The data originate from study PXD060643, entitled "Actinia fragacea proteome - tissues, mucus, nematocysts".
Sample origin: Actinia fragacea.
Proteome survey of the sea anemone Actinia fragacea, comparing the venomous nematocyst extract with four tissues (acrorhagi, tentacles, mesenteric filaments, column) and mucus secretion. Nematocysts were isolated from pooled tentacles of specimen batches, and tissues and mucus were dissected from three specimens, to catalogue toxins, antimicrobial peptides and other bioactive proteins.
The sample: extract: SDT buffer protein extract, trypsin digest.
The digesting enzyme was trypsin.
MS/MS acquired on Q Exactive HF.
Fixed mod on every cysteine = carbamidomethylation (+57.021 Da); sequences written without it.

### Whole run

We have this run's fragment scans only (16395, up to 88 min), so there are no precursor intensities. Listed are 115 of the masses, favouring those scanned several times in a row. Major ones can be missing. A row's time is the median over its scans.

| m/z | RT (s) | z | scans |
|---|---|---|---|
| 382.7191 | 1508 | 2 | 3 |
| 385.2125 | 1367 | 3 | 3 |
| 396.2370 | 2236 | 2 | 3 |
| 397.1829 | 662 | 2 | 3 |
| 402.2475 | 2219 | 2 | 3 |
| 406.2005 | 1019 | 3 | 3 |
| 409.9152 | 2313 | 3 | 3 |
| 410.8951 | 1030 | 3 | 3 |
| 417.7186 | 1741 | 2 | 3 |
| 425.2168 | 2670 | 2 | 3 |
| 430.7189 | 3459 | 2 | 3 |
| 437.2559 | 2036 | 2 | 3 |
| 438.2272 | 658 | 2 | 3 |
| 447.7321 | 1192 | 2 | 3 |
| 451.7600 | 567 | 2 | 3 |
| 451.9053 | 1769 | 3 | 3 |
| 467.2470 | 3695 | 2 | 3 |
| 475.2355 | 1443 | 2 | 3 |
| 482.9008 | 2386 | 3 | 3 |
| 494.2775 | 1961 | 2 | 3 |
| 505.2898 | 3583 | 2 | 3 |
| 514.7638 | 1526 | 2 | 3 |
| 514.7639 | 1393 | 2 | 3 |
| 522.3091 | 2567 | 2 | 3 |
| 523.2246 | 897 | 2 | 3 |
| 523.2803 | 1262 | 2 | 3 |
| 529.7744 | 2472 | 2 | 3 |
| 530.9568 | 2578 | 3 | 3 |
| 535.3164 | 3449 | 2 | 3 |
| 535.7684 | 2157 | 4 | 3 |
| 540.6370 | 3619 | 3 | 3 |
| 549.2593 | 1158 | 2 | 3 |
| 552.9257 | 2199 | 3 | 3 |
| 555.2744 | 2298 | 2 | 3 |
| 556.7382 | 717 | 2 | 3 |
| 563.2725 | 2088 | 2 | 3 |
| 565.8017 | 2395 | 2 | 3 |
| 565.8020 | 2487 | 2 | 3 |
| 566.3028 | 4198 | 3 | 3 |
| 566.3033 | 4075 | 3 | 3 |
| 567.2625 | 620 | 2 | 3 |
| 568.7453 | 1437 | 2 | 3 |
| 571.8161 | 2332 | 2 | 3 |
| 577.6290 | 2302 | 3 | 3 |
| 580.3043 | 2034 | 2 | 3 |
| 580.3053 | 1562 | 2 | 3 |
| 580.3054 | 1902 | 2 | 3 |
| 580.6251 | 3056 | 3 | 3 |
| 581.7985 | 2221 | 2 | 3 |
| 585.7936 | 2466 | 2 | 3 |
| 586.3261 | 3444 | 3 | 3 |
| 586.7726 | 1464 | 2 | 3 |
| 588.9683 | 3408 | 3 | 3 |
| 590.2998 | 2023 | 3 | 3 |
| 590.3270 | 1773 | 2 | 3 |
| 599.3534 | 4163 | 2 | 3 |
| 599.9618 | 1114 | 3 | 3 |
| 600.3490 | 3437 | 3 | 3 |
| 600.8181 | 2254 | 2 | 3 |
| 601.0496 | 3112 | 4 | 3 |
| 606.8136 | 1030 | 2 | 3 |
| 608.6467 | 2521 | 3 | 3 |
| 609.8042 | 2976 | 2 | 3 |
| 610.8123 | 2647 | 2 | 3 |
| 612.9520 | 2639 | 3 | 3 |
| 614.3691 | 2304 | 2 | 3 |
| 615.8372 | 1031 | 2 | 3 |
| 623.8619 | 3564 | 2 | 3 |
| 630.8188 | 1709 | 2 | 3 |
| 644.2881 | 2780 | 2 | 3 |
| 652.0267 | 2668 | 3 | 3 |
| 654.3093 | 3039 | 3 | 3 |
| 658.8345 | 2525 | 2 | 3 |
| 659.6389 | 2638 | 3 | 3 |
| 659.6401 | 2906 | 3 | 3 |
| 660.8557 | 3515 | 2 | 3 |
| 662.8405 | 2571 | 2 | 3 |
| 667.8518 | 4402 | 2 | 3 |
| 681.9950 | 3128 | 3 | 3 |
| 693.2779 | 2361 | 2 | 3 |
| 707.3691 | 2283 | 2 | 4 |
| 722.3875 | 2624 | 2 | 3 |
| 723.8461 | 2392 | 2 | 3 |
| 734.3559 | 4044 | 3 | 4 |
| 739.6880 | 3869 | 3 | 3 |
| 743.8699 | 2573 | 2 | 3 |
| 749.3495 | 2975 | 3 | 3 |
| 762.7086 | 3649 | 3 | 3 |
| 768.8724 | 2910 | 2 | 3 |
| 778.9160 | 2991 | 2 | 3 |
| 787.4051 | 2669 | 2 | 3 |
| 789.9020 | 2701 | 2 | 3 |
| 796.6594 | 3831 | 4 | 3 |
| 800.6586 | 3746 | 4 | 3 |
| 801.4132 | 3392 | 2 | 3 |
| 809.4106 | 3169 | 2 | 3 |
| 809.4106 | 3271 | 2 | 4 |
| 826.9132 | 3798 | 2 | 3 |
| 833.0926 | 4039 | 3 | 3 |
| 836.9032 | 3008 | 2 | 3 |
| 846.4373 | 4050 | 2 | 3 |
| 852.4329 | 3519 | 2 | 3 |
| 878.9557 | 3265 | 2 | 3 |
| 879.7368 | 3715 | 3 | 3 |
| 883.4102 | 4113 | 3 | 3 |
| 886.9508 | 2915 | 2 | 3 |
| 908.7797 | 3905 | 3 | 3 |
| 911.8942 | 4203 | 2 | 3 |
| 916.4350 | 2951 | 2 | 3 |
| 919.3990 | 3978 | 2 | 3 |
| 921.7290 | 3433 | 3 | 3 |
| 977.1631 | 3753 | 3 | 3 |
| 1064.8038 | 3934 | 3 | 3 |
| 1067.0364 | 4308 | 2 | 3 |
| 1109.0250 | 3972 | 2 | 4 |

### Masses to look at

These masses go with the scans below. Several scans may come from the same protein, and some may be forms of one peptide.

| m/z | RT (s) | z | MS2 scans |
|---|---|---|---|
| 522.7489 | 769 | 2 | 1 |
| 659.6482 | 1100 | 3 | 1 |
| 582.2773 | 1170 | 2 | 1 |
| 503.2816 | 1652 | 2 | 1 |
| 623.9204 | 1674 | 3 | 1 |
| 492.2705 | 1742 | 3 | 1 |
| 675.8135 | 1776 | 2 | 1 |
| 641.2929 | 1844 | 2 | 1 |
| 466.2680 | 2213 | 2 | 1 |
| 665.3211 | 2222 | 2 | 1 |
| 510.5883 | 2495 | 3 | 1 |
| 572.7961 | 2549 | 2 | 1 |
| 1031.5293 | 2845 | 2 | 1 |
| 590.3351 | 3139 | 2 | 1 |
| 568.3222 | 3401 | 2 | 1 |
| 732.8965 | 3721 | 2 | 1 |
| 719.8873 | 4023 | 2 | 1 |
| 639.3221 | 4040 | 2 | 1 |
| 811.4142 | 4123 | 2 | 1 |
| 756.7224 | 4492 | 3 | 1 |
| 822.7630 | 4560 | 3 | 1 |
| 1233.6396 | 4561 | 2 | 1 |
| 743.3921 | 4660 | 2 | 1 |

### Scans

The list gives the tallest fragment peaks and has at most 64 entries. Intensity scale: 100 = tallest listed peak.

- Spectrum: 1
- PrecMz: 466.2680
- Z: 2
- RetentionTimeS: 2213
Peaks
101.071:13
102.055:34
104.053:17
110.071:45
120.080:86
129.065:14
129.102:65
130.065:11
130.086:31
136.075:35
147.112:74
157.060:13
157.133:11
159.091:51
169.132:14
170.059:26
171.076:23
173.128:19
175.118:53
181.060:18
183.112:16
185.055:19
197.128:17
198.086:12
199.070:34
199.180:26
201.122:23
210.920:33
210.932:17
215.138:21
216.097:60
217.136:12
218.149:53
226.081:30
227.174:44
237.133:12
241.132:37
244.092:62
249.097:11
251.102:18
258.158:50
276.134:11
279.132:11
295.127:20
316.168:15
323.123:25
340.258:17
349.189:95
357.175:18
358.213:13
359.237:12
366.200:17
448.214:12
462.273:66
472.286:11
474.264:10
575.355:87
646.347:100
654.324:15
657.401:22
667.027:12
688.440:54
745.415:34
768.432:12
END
Candidate: NEILIMAK
ID confidence: 0.99
Source protein: Vigilin-like (LOC116290901, A0A6P8HFY0, Actinia tenebrosa)
Ion assignments:
- y1, 147.11
- y2, 218.15
- y3, 349.19
- y4, 462.27
- y5, 575.36
- y6, 688.44
- b2, 244.09
- b3, 357.18
- y1-H2O, 129.10
- y1-NH3, 130.09
- y2-NH3, 201.12
- b2-H2O, 226.08
- a2, 216.10
- internal-IMA, 316.17
- internal-ILI, 340.26
- internal-LIM, 358.21
- imm. E, 102.06
- imm. M, 104.05

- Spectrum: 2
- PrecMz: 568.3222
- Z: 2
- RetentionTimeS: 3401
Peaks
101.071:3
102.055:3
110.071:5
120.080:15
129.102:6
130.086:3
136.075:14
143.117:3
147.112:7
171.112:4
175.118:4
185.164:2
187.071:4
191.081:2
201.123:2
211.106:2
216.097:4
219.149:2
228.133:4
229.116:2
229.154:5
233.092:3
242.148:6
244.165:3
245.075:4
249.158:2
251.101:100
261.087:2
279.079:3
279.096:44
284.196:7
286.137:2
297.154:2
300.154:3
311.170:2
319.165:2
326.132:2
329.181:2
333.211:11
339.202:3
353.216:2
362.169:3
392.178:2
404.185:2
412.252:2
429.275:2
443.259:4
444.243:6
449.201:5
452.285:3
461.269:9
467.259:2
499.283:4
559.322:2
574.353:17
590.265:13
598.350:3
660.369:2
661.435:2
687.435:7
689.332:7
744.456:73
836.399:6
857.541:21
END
Candidate: DYIGLIQSVK
ID confidence: 0.99
Source protein: Sorting nexin-2 (LOC116297462, A0A6P8IA27, Actinia tenebrosa)
Ion assignments:
- y1, 147.11
- y3, 333.21
- y4, 461.27
- y5, 574.35
- y6, 687.44
- y7, 744.46
- y8, 857.54
- y8^2, 429.28
- b2, 279.10
- b3, 392.18
- b4, 449.20
- y1-H2O, 129.10
- y1-NH3, 130.09
- y2-NH3, 229.15
- y4-H2O, 443.26
- y4-NH3, 444.24
- b2-H2O, 261.09
- a2, 251.10
- internal-IG-CO, 143.12
- internal-IG, 171.11
- internal-QS, 216.10
- internal-IQ, 242.15
- internal-IGL, 284.20
- internal-IQS-H2O, 311.17
- internal-IQS, 329.18
- internal-GLIQ, 412.25
- imm. Q, 101.07
- imm. Y, 136.08

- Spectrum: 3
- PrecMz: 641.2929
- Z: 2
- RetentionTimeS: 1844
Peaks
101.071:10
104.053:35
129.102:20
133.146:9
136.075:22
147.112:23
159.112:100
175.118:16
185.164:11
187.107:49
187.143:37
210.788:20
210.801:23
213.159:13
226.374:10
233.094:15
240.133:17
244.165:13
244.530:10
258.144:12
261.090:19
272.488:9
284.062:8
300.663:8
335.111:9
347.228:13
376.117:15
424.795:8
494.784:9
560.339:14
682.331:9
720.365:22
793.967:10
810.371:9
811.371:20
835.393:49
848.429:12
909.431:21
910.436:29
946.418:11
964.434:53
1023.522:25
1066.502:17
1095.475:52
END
Candidate: SVMEDCGGVSIK
ID confidence: 0.99
Source protein: Vigilin-like (LOC116290901, A0A6P8HFY0, Actinia tenebrosa)
Ion assignments:
- y1, 147.11
- y3, 347.23
- y6, 560.34
- y7, 720.37
- y8, 835.39
- y9, 964.43
- y10, 1095.48
- b2, 187.11
- y1-H2O, 129.10
- y9-H2O, 946.42
- a2, 159.11
- internal-ME-CO, 233.09
- internal-ME, 261.09
- internal-MED, 376.12
- imm. M, 104.05

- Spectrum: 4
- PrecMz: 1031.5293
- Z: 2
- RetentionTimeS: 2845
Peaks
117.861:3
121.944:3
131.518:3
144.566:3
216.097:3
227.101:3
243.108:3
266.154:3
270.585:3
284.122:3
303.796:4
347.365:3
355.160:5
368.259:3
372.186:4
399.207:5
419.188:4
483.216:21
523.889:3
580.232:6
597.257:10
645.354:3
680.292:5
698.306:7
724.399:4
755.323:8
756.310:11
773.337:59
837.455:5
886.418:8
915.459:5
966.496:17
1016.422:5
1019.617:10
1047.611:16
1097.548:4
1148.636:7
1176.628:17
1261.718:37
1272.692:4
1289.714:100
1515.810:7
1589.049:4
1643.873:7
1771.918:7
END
Candidate: NQRPVIEEPIIPEGAQNTG
ID confidence: 0.99
Source protein: Uncharacterized protein LOC116303478 isoform X1 (LOC116303478, A0A6P8IRM0, Actinia tenebrosa)
Ion assignments:
- y4, 419.19
- y8, 773.34
- y9, 886.42
- b2, 243.11
- b3, 399.21
- b7, 837.46
- b8, 966.50
- b10, 1176.63
- b11, 1289.71
- b11^2, 645.35
- b13, 1515.81
- b15, 1643.87
- b16, 1771.92
- y8-H2O, 755.32
- y8-NH3, 756.31
- b11-NH3, 1272.69
- a10, 1148.64
- a11, 1261.72
- internal-NT, 216.10
- internal-EP, 227.10
- internal-PEG, 284.12
- internal-PEGA, 355.16
- internal-PEGAQ, 483.22
- internal-PEGAQN, 597.26

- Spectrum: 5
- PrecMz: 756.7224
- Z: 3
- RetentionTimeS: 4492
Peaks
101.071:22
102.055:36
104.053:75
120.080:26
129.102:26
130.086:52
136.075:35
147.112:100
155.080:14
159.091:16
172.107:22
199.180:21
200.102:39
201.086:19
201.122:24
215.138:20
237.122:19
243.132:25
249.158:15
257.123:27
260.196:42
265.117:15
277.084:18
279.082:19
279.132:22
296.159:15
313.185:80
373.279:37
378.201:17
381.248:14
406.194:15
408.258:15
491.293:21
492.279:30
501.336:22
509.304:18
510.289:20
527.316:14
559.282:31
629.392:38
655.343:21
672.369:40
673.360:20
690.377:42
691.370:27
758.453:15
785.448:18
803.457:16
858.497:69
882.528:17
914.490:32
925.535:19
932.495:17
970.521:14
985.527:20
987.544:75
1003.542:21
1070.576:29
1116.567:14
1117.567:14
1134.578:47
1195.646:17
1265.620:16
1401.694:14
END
Candidate: QAIITYLEAMM(+15.99)ETQQQLIK
ID confidence: 0.99
Source protein: Sorting nexin-2 (LOC116297462, A0A6P8IA27, Actinia tenebrosa)
Ion assignments:
- y1, 147.11
- y2, 260.20
- y3, 373.28
- y4, 501.34
- y5, 629.39
- y7, 858.50
- y8, 987.54
- y10, 1265.62
- b2, 200.10
- b3, 313.19
- b5, 527.32
- b6, 690.38
- b7, 803.46
- b8, 932.50
- b9, 1003.54
- b10, 1134.58
- y1-H2O, 129.10
- y1-NH3, 130.09
- y8-NH3, 970.52
- y9-CH4SO, 1070.58
- y9-NH3^2, 559.28
- y12-CH4SO, 1401.69
- b3-NH3, 296.16
- b4-H2O, 408.26
- b5-H2O, 509.30
- b5-NH3, 510.29
- b6-H2O, 672.37
- b6-NH3, 673.36
- b7-H2O, 785.45
- b8-H2O, 914.49
- b9-H2O, 985.53
- b10-H2O, 1116.57
- b10-NH3, 1117.57
- a1, 101.07
- a2, 172.11
- internal-EA, 201.09
- internal-IT, 215.14
- internal-TY-CO, 237.12
- internal-LE, 243.13
- internal-QQ, 257.12
- internal-TY, 265.12
- internal-M(+15.99)E, 277.08
- internal-MM(+15.99), 279.08
- internal-ITY, 378.20
- internal-YLE, 406.19
- imm. E, 102.06
- imm. M, 104.05
- imm. Y, 136.08

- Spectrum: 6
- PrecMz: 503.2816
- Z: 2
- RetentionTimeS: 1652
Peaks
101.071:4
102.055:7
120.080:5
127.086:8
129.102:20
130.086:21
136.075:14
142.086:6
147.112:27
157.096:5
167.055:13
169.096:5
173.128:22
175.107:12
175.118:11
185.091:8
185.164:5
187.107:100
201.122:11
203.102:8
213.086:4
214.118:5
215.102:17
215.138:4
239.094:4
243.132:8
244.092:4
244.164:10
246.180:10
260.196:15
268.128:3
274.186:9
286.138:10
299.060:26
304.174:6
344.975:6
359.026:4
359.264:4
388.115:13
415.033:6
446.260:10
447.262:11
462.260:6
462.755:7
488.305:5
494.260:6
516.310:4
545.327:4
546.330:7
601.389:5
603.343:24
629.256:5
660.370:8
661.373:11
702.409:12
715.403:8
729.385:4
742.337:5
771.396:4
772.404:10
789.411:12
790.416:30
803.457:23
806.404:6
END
Candidate: TTTVSIEVR
ID confidence: 0.99
Source protein: Vigilin-like (LOC116290901, A0A6P8HFY0, Actinia tenebrosa)
Ion assignments:
- y1, 175.12
- y2, 274.19
- y4, 516.31
- y6, 702.41
- y7, 803.46
- b2, 203.10
- b2-H2O, 185.09
- b3-H2O, 286.14
- a2, 175.11
- imm. E, 102.06

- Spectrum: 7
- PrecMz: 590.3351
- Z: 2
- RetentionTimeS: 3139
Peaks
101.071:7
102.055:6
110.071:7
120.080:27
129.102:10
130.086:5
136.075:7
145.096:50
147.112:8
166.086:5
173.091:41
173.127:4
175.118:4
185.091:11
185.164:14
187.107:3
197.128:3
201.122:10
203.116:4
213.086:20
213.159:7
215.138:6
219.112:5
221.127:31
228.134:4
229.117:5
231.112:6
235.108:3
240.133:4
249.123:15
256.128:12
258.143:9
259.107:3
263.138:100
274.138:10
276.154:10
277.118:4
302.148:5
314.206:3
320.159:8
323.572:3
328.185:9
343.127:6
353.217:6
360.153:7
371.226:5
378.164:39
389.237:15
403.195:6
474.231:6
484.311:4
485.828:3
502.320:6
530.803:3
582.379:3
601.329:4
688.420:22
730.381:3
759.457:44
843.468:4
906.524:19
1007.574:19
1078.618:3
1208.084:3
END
Candidate: TATFAVSILEK
ID confidence: 0.99
Source protein: RNA helicase (LOC116293930, A0A6P8HNP3, Actinia tenebrosa)
Ion assignments:
- y1, 147.11
- y2, 276.15
- y3, 389.24
- y4, 502.32
- y6, 688.42
- y7, 759.46
- y8, 906.52
- y9, 1007.57
- y10, 1078.62
- b2, 173.09
- b3, 274.14
- y1-H2O, 129.10
- y1-NH3, 130.09
- y2-H2O, 258.14
- y3-H2O, 371.23
- y4-H2O, 484.31
- y10-H2O^2, 530.80
- b3-H2O, 256.13
- b4-H2O, 403.20
- b5-H2O, 474.23
- a2, 145.10
- internal-SI-CO, 173.13
- internal-VS, 187.11
- internal-SI, 201.12
- internal-FA, 219.11
- internal-TF-CO, 221.13
- internal-TF-H2O, 231.11
- internal-TF, 249.12
- internal-ATF-H2O, 302.15
- internal-SIL, 314.21
- internal-ATF, 320.16
- imm. E, 102.06
- imm. F, 120.08

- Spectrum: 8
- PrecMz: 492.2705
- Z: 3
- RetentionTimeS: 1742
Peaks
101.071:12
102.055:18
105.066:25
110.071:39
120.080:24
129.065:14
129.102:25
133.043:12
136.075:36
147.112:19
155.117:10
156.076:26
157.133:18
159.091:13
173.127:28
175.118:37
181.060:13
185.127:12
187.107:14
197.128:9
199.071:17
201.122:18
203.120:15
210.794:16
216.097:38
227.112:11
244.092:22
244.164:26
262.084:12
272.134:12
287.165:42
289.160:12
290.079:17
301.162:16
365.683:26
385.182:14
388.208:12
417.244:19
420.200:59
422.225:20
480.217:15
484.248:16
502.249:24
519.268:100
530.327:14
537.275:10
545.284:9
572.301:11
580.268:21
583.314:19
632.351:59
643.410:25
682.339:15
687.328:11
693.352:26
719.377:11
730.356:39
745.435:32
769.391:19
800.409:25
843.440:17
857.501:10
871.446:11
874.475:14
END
Candidate: LHHNVELLVMNR
ID confidence: 0.99
Source protein: Sorting nexin-2 (LOC116297462, A0A6P8IA27, Actinia tenebrosa)
Ion assignments:
- y1, 175.12
- y2, 289.16
- y3, 420.20
- y4, 519.27
- y5, 632.35
- y6, 745.44
- y7, 874.48
- b3, 388.21
- b4, 502.25
- b5^2, 301.16
- b6, 730.36
- b6^2, 365.68
- b7, 843.44
- b7^2, 422.23
- y2-NH3, 272.13
- internal-HNVE, 480.22
- imm. E, 102.06
- imm. H, 110.07

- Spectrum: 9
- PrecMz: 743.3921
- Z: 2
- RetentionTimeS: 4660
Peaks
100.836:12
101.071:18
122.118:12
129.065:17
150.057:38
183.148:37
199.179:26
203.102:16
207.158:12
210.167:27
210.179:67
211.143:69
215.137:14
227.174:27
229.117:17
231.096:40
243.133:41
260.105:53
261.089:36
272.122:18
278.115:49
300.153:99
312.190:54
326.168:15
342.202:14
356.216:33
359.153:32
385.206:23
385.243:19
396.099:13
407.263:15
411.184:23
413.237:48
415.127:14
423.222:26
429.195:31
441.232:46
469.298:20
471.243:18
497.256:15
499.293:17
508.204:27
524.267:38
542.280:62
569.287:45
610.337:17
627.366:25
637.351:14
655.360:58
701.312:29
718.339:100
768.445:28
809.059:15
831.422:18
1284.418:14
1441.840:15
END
Candidate: ADLLELLPITEQM
ID confidence: 0.90
Source protein: Vigilin-like (LOC116290901, A0A6P8HFY0, Actinia tenebrosa)
Ion assignments:
- y1, 150.06
- y2, 278.12
- y4, 508.20
- y6, 718.34
- y7, 831.42
- b3, 300.15
- b4, 413.24
- b5, 542.28
- b6, 655.36
- b7, 768.45
- y2-H2O, 260.11
- y2-NH3, 261.09
- y6-NH3, 701.31
- b5-H2O, 524.27
- b6-H2O, 637.35
- a4, 385.24
- a6, 627.37
- internal-PIT, 312.19
- internal-DLL, 342.20
- internal-LLE, 356.22
- internal-TEQ, 359.15
- internal-PITE, 441.23
- internal-LLEL, 469.30
- internal-DLLE, 471.24
- internal-PITEQ, 569.29
- imm. Q, 101.07

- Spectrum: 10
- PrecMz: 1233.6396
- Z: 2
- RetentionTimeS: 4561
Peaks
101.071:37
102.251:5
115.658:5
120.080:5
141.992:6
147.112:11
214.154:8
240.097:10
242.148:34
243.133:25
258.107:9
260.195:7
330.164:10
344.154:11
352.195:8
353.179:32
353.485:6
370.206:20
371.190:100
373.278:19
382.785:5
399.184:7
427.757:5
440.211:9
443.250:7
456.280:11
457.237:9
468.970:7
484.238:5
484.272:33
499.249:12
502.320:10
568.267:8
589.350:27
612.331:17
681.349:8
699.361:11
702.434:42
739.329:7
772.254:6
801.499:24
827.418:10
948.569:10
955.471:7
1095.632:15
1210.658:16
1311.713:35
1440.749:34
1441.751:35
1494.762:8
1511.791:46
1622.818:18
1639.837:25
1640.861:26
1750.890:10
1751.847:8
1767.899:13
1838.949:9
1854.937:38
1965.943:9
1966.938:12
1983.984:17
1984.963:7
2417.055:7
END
Candidate: IEQLQSQQAETDFFVLSELLK
ID confidence: 0.99
Source protein: Sorting nexin-2 (LOC116297462, A0A6P8IA27, Actinia tenebrosa)
Ion assignments:
- y1, 147.11
- y2, 260.20
- y3, 373.28
- y4, 502.32
- y5, 589.35
- y6, 702.43
- y7, 801.50
- y8, 948.57
- y9, 1095.63
- y10, 1210.66
- y11, 1311.71
- y12, 1440.75
- y13, 1511.79
- y14, 1639.84
- y15, 1767.90
- y16, 1854.94
- b2, 243.13
- b3, 371.19
- b4, 484.27
- b5, 612.33
- b6, 699.36
- b7, 827.42
- b8, 955.47
- y13-NH3, 1494.76
- y14-NH3, 1622.82
- y15-NH3, 1750.89
- b3-H2O, 353.18
- b6-H2O, 681.35
- a4, 456.28
- internal-QL-CO, 214.15
- internal-EQ-H2O, 240.10
- internal-QL, 242.15
- internal-EQ, 258.11
- internal-LSE, 330.16
- internal-QSQ, 344.15
- internal-QLQ, 370.21
- internal-QLQS, 457.24
- internal-EQLQ, 499.25
- imm. Q, 101.07
- imm. F, 120.08
- y12 isotope, 1441.75

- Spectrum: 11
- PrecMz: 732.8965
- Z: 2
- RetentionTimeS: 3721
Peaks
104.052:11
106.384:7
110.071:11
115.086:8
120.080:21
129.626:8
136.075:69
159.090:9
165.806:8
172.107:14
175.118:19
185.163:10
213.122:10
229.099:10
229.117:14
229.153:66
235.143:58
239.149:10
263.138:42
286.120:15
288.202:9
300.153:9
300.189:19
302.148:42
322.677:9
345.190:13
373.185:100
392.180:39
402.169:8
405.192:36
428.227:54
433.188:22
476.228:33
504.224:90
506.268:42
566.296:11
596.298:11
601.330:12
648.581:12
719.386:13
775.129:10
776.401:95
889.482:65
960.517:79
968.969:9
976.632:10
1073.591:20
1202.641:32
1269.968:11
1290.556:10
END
Candidate: YVELAIGNVPSFR
ID confidence: 0.99
Source protein: Sodium/potassium-transporting ATPase subunit alpha (LOC116297980, A0A6P8IAD9, Actinia tenebrosa)
Ion assignments:
- y1, 175.12
- y4, 506.27
- y6, 719.39
- y7, 776.40
- y8, 889.48
- y9, 960.52
- y10, 1073.59
- y11, 1202.64
- b2, 263.14
- b3, 392.18
- a2, 235.14
- internal-VE, 229.12
- imm. F, 120.08
- imm. Y, 136.08

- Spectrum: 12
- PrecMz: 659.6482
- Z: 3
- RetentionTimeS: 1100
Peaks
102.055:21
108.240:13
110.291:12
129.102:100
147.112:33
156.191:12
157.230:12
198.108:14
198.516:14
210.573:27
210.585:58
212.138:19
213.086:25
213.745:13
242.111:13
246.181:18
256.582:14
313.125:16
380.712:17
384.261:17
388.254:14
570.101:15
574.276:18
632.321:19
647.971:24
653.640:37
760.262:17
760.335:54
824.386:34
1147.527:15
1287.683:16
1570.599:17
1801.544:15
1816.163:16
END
Candidate: ETVKGDAEEEEKEDQLK
ID confidence: 0.90
Source protein: Translocon-associated protein subunit alpha (LOC116305411, A0A6P8IVP0, Actinia tenebrosa)
Ion assignments:
- y1, 147.11
- y3, 388.25
- y5, 632.32
- y6^2, 380.71
- y9^2, 574.28
- y13^2, 760.34
- y14^2, 824.39
- y1-H2O, 129.10
- b2-H2O, 213.09
- a1, 102.06
- p-H2O^3, 653.64

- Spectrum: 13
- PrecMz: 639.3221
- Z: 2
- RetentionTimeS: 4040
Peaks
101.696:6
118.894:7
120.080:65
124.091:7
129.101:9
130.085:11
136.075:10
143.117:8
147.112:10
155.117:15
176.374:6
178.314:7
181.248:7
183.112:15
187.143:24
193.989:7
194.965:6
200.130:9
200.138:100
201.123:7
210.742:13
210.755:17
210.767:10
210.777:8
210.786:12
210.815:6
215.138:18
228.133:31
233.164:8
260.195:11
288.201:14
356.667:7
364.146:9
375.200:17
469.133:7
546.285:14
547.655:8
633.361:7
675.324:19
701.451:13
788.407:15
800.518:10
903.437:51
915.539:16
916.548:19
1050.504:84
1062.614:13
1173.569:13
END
Candidate: NLFDLEEELR
ID confidence: 0.99
Source protein: Myosin-9-like (LOC116295300, A0A6P8I228, Actinia tenebrosa)
Ion assignments:
- y2, 288.20
- y4, 546.29
- y5, 675.32
- y6, 788.41
- y7, 903.44
- y8, 1050.50
- b2, 228.13
- b3, 375.20
- a2, 200.14
- imm. F, 120.08

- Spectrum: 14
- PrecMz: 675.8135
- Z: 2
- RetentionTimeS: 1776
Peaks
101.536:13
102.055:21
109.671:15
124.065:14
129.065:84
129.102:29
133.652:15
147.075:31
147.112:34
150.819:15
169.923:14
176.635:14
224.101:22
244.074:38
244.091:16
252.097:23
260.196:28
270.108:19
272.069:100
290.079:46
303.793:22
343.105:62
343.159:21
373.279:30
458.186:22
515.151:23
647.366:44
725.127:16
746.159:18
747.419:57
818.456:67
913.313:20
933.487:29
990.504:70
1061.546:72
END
Candidate: ECAGDASESALLK
ID confidence: 0.99
Source protein: Sodium/potassium-transporting ATPase subunit alpha (LOC116297980, A0A6P8IAD9, Actinia tenebrosa)
Ion assignments:
- y1, 147.11
- y2, 260.20
- y3, 373.28
- y7, 747.42
- y8, 818.46
- y9, 933.49
- y10, 990.50
- y11, 1061.55
- b2, 290.08
- y1-H2O, 129.10
- b2-H2O, 272.07
- b3-H2O, 343.11
- b5-H2O, 515.15
- a1, 102.06
- internal-AG, 129.07
- internal-AGD, 244.09

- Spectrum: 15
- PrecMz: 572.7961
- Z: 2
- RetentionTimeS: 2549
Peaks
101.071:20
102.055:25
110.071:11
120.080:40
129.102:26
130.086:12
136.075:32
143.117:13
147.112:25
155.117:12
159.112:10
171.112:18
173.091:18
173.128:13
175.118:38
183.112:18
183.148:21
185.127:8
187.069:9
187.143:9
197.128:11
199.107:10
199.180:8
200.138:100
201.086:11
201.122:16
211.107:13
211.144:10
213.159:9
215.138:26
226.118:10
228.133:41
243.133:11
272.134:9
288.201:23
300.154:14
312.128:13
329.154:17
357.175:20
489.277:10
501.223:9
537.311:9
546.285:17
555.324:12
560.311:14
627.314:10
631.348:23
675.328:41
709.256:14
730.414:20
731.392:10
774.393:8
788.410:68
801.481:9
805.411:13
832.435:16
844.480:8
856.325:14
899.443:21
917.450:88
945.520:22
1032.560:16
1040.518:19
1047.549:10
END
Candidate: NLELEEELR
ID confidence: 0.99
Source protein: a variant or close relative of Myosin-9-like (LOC116295300, A0A6P8I228, Actinia tenebrosa)
Ion assignments:
- y1, 175.12
- y2, 288.20
- y4, 546.29
- y5, 675.33
- y6, 788.41
- y7, 917.45
- b2, 228.13
- b3, 357.18
- y7-H2O, 899.44
- b2-NH3, 211.11
- a2, 200.14
- imm. E, 102.06

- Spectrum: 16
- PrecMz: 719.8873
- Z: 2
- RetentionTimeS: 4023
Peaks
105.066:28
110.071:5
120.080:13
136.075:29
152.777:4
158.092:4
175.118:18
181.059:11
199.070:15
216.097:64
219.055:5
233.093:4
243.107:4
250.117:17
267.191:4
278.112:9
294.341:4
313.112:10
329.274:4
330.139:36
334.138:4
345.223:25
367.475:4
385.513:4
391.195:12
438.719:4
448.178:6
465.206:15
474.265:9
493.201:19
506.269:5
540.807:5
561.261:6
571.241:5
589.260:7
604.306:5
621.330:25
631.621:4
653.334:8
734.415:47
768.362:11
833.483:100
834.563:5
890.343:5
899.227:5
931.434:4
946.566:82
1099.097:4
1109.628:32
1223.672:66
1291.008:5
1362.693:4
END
Candidate: SQNYIVLFEGIR
ID confidence: 0.99
Source protein: Metalloendopeptidase (LOC116297953, A0A6P8IBG5, Actinia tenebrosa)
Ion assignments:
- y1, 175.12
- y3, 345.22
- y4, 474.27
- y5, 621.33
- y6, 734.42
- y7, 833.48
- y8, 946.57
- y9, 1109.63
- y10, 1223.67
- b2, 216.10
- b3, 330.14
- b4, 493.20
- y1-NH3, 158.09
- y5-NH3, 604.31
- b2-NH3, 199.07
- b3-NH3, 313.11
- b5-NH3, 589.26
- a4, 465.21
- internal-QN, 243.11
- internal-NY-CO, 250.12
- internal-NY, 278.11
- internal-FEG, 334.14
- internal-NYI, 391.20
- imm. F, 120.08
- imm. Y, 136.08

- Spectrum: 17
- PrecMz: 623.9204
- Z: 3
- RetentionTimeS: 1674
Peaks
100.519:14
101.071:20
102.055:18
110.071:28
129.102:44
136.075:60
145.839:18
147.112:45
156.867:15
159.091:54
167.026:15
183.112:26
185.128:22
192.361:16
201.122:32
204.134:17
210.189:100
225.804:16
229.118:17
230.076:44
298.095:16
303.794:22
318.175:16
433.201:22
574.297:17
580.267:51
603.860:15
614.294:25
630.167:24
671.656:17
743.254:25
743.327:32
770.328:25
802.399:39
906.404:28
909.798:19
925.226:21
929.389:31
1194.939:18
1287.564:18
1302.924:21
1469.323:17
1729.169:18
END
Candidate: no reliable match

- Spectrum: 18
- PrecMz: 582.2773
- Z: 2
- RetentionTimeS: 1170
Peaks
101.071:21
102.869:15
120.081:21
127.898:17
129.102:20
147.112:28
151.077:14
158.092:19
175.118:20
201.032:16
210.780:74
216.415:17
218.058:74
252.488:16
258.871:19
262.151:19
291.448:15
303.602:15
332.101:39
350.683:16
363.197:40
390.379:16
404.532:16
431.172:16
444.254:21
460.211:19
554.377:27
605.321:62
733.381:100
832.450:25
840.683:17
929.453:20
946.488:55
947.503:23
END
Candidate: GCNVQEITSR
ID confidence: 0.99
Source protein: Vigilin-like (LOC116290901, A0A6P8HFY0, Actinia tenebrosa)
Ion assignments:
- y1, 175.12
- y2, 262.15
- y3, 363.20
- y5, 605.32
- y6, 733.38
- y7, 832.45
- y8, 946.49
- b2, 218.06
- b3, 332.10
- b4, 431.17
- y1-NH3, 158.09
- imm. Q, 101.07

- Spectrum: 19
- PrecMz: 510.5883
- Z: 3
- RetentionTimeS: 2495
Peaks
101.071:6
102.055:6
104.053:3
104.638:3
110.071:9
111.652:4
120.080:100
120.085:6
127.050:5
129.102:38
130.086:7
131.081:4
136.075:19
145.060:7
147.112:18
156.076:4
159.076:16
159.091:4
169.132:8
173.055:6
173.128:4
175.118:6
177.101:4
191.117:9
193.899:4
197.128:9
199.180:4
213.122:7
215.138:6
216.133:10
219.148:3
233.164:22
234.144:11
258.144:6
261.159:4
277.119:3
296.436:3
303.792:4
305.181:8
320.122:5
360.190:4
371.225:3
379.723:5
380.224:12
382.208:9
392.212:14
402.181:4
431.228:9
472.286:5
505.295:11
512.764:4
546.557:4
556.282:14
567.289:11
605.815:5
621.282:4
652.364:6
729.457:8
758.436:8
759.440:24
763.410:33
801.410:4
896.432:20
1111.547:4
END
Candidate: DGFVSKDEFLSASK
ID confidence: 0.99
Source protein: Nucleobindin-2-like (LOC116300255, A0A6P8IEY0, Actinia tenebrosa)
Ion assignments:
- y1, 147.11
- y2, 234.14
- y3, 305.18
- y4, 392.21
- y5, 505.30
- y6, 652.36
- y8, 896.43
- y9^2, 512.76
- y10, 1111.55
- y10^2, 556.28
- y11^2, 605.82
- b2, 173.06
- b3, 320.12
- y1-H2O, 129.10
- y1-NH3, 130.09
- y2-H2O, 216.13
- a2, 145.06
- internal-SA-CO, 131.08
- internal-SA, 159.08
- internal-FL-CO, 233.16
- internal-FL, 261.16
- internal-EF, 277.12
- imm. E, 102.06
- imm. F, 120.08

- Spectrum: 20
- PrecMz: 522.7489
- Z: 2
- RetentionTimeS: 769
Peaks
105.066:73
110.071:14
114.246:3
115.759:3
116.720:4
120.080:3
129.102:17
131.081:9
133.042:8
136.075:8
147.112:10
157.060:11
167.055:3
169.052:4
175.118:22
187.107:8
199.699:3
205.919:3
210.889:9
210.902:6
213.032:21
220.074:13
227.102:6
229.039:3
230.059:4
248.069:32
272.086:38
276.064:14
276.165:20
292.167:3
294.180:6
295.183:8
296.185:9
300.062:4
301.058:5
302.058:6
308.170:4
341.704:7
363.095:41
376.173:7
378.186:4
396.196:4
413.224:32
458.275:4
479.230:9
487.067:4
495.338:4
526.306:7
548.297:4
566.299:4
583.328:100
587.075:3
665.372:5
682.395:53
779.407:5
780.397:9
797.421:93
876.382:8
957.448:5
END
Candidate: SCDVGIHTR
ID confidence: 0.99
Source protein: Metalloendopeptidase (LOC116297953, A0A6P8IBG5, Actinia tenebrosa)
Ion assignments:
- y1, 175.12
- y2, 276.17
- y3, 413.22
- y4, 526.31
- y5, 583.33
- y5^2, 292.17
- y6, 682.40
- y6^2, 341.70
- y7, 797.42
- y8, 957.45
- y8^2, 479.23
- b2, 248.07
- b3, 363.10
- y3-NH3, 396.20
- y5-NH3, 566.30
- y6-NH3, 665.37
- y7-H2O, 779.41
- y7-NH3, 780.40
- b2-H2O, 230.06
- a2, 220.07
- internal-CD, 276.06
- internal-GIH, 308.17
- imm. H, 110.07
- imm. C(cam), 133.04

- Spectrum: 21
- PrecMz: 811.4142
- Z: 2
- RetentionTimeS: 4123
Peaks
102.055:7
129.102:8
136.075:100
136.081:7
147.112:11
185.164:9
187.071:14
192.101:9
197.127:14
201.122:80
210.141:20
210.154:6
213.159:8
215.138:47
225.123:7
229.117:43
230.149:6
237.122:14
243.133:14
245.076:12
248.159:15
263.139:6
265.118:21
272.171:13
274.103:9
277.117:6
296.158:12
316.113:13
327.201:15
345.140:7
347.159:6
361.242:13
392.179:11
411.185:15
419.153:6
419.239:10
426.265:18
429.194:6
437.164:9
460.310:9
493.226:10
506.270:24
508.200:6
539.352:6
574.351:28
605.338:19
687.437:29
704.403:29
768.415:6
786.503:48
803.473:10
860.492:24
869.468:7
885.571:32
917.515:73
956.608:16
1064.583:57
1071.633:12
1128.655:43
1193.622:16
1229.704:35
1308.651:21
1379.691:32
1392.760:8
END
Candidate: EIADEFGGVVVSFPR
ID confidence: 0.99
Source protein: Vigilin-like (LOC116290901, A0A6P8HFY0, Actinia tenebrosa)
Ion assignments:
- y2, 272.17
- y3, 419.24
- y4, 506.27
- y5, 605.34
- y6, 704.40
- y7, 803.47
- y8, 860.49
- y9, 917.52
- y10, 1064.58
- y11, 1193.62
- y12, 1308.65
- y13, 1379.69
- b2, 243.13
- b4, 429.19
- b2-H2O, 225.12
- b3-H2O, 296.16
- b4-H2O, 411.19
- a1, 102.06
- a2, 215.14
- internal-ADE, 316.11

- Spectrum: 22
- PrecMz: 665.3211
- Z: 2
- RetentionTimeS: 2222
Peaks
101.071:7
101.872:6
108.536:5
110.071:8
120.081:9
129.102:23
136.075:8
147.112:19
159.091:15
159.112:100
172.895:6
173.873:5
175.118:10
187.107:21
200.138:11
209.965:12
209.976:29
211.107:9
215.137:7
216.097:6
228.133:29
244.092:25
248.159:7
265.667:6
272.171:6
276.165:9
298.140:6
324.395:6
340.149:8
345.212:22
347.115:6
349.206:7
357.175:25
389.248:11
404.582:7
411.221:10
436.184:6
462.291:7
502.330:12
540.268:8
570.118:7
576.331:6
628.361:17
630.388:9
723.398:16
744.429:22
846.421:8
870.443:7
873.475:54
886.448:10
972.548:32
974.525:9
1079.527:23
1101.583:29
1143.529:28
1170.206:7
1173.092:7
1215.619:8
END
Candidate: SVGDTM(+15.99)FNLTTK
ID confidence: 0.99
Source protein: Sorting nexin-2 (LOC116297462, A0A6P8IA27, Actinia tenebrosa)
Ion assignments:
- y1, 147.11
- y2, 248.16
- y3, 349.21
- y4, 462.29
- y5, 576.33
- y6, 723.40
- y7, 870.44
- y10, 1143.53
- b2, 187.11
- y1-H2O, 129.10
- y10-CH4SO, 1079.53
- a2, 159.11
- imm. F, 120.08

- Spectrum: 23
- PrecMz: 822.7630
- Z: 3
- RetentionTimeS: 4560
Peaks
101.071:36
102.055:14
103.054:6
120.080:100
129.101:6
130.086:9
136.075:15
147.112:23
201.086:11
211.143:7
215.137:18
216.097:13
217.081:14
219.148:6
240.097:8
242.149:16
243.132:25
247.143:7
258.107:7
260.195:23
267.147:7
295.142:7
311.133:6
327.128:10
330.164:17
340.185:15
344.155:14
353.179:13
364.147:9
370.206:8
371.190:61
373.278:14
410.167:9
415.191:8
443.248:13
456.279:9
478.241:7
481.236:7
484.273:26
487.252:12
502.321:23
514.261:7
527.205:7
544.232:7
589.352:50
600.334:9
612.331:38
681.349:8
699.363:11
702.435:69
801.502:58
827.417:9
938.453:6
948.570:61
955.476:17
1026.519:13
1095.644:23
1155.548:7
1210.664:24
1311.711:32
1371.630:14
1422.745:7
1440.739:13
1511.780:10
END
The same neutral mass as scan 10, in a different charge state and at about the same time. The peaks in common include scan 10's y5, y6, y7, y8, y9, y10, y11 and y13.
Candidate: IEQLQSQQAETDFFVLSELLK
ID confidence: 0.99
Source protein: Sorting nexin-2 (LOC116297462, A0A6P8IA27, Actinia tenebrosa)
Ion assignments:
- y1, 147.11
- y2, 260.20
- y3, 373.28
- y4, 502.32
- y5, 589.35
- y6, 702.44
- y7, 801.50
- y8, 948.57
- y9, 1095.64
- y10, 1210.66
- y11, 1311.71
- y13, 1511.78
- b2, 243.13
- b3, 371.19
- b4, 484.27
- b5, 612.33
- b6, 699.36
- b7, 827.42
- b8, 955.48
- b9, 1026.52
- b10, 1155.55
- b12, 1371.63
- y1-H2O, 129.10
- y1-NH3, 130.09
- y12-H2O, 1422.75
- b3-H2O, 353.18
- b6-H2O, 681.35
- b8-NH3, 938.45
- a2, 215.14
- a4, 456.28
- internal-AE, 201.09
- internal-QS, 216.10
- internal-TD, 217.08
- internal-FV-CO, 219.15
- internal-EQ-H2O, 240.10
- internal-QL, 242.15
- internal-FV, 247.14
- internal-EQ, 258.11
- internal-FF-CO, 267.15
- internal-FF, 295.14
- internal-LSE, 330.16
- internal-QSQ, 344.16
- internal-TDF, 364.15
- internal-QLQ, 370.21
- internal-DFF, 410.17
- internal-SQQA, 415.19
- internal-LSEL, 443.25
- imm. Q, 101.07
- imm. E, 102.06
- imm. F, 120.08

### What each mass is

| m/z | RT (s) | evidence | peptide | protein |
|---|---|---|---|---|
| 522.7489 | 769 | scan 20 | SCDVGIHTR | Metalloendopeptidase (A0A6P8IBG5) |
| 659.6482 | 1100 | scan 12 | ETVKGDAEEEEKEDQLK | Translocon-associated protein subunit alpha (A0A6P8IVP0) |
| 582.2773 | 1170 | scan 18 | GCNVQEITSR | Vigilin-like (A0A6P8HFY0) |
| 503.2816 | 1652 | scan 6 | TTTVSIEVR | Vigilin-like (A0A6P8HFY0) |
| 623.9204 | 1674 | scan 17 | unknown | - |
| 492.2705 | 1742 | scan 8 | LHHNVELLVMNR | Sorting nexin-2 (A0A6P8IA27) |
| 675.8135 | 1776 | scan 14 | ECAGDASESALLK | Sodium/potassium-transporting ATPase subunit alpha (A0A6P8IAD9) |
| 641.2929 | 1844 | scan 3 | SVMEDCGGVSIK | Vigilin-like (A0A6P8HFY0) |
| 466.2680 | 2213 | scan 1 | NEILIMAK | Vigilin-like (A0A6P8HFY0) |
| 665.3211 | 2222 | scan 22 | SVGDTM(+15.99)FNLTTK | Sorting nexin-2 (A0A6P8IA27) |
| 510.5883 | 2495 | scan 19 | DGFVSKDEFLSASK | Nucleobindin-2-like (A0A6P8IEY0) |
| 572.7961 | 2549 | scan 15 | NLELEEELR | a variant or close relative of Myosin-9-like (A0A6P8I228) |
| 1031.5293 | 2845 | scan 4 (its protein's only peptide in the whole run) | NQRPVIEEPIIPEGAQNTG | Uncharacterized protein LOC116303478 isoform X1 (A0A6P8IRM0) (rests on one peptide) |
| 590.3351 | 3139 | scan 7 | TATFAVSILEK | RNA helicase (A0A6P8HNP3) |
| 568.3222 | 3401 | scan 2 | DYIGLIQSVK | Sorting nexin-2 (A0A6P8IA27) |
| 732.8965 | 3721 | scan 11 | YVELAIGNVPSFR | Sodium/potassium-transporting ATPase subunit alpha (A0A6P8IAD9) |
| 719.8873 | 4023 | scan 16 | SQNYIVLFEGIR | Metalloendopeptidase (A0A6P8IBG5) |
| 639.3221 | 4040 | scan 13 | NLFDLEEELR | Myosin-9-like (A0A6P8I228) |
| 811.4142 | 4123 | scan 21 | EIADEFGGVVVSFPR | Vigilin-like (A0A6P8HFY0) |
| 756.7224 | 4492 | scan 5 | QAIITYLEAMM(+15.99)ETQQQLIK | Sorting nexin-2 (A0A6P8IA27) |
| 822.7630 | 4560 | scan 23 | IEQLQSQQAETDFFVLSELLK | Sorting nexin-2 (A0A6P8IA27) |
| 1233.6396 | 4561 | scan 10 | IEQLQSQQAETDFFVLSELLK | Sorting nexin-2 (A0A6P8IA27) |
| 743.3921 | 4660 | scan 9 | ADLLELLPITEQM | Vigilin-like (A0A6P8HFY0) |

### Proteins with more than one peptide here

- Scans 1, 3, 6, 9, 18 and 21: 6 peptides of Vigilin-like (LOC116290901, A0A6P8HFY0, Actinia tenebrosa). These scans cover residues 308-316, 508-515, 691-702, 838-852, 906-915 and 968-980 of its 1288 residues.
- Scans 2, 5, 8, 10, 22 and 23: 5 peptides of Sorting nexin-2 (LOC116297462, A0A6P8IA27, Actinia tenebrosa). These scans cover residues 261-272, 297-308, 348-378 and 462-480 of its 493 residues.
- Scans 11 and 14: 2 peptides of Sodium/potassium-transporting ATPase subunit alpha (LOC116297980, A0A6P8IAD9, Actinia tenebrosa). These scans cover residues 487-512 of its 1078 residues.
- Scans 13 and 15: 2 peptides of Myosin-9-like (LOC116295300, A0A6P8I228, Actinia tenebrosa) or of its close relatives.
- Scans 16 and 20: 2 peptides of Metalloendopeptidase (LOC116297953, A0A6P8IBG5, Actinia tenebrosa). These scans cover residues 500-508 and 672-683 of its 704 residues.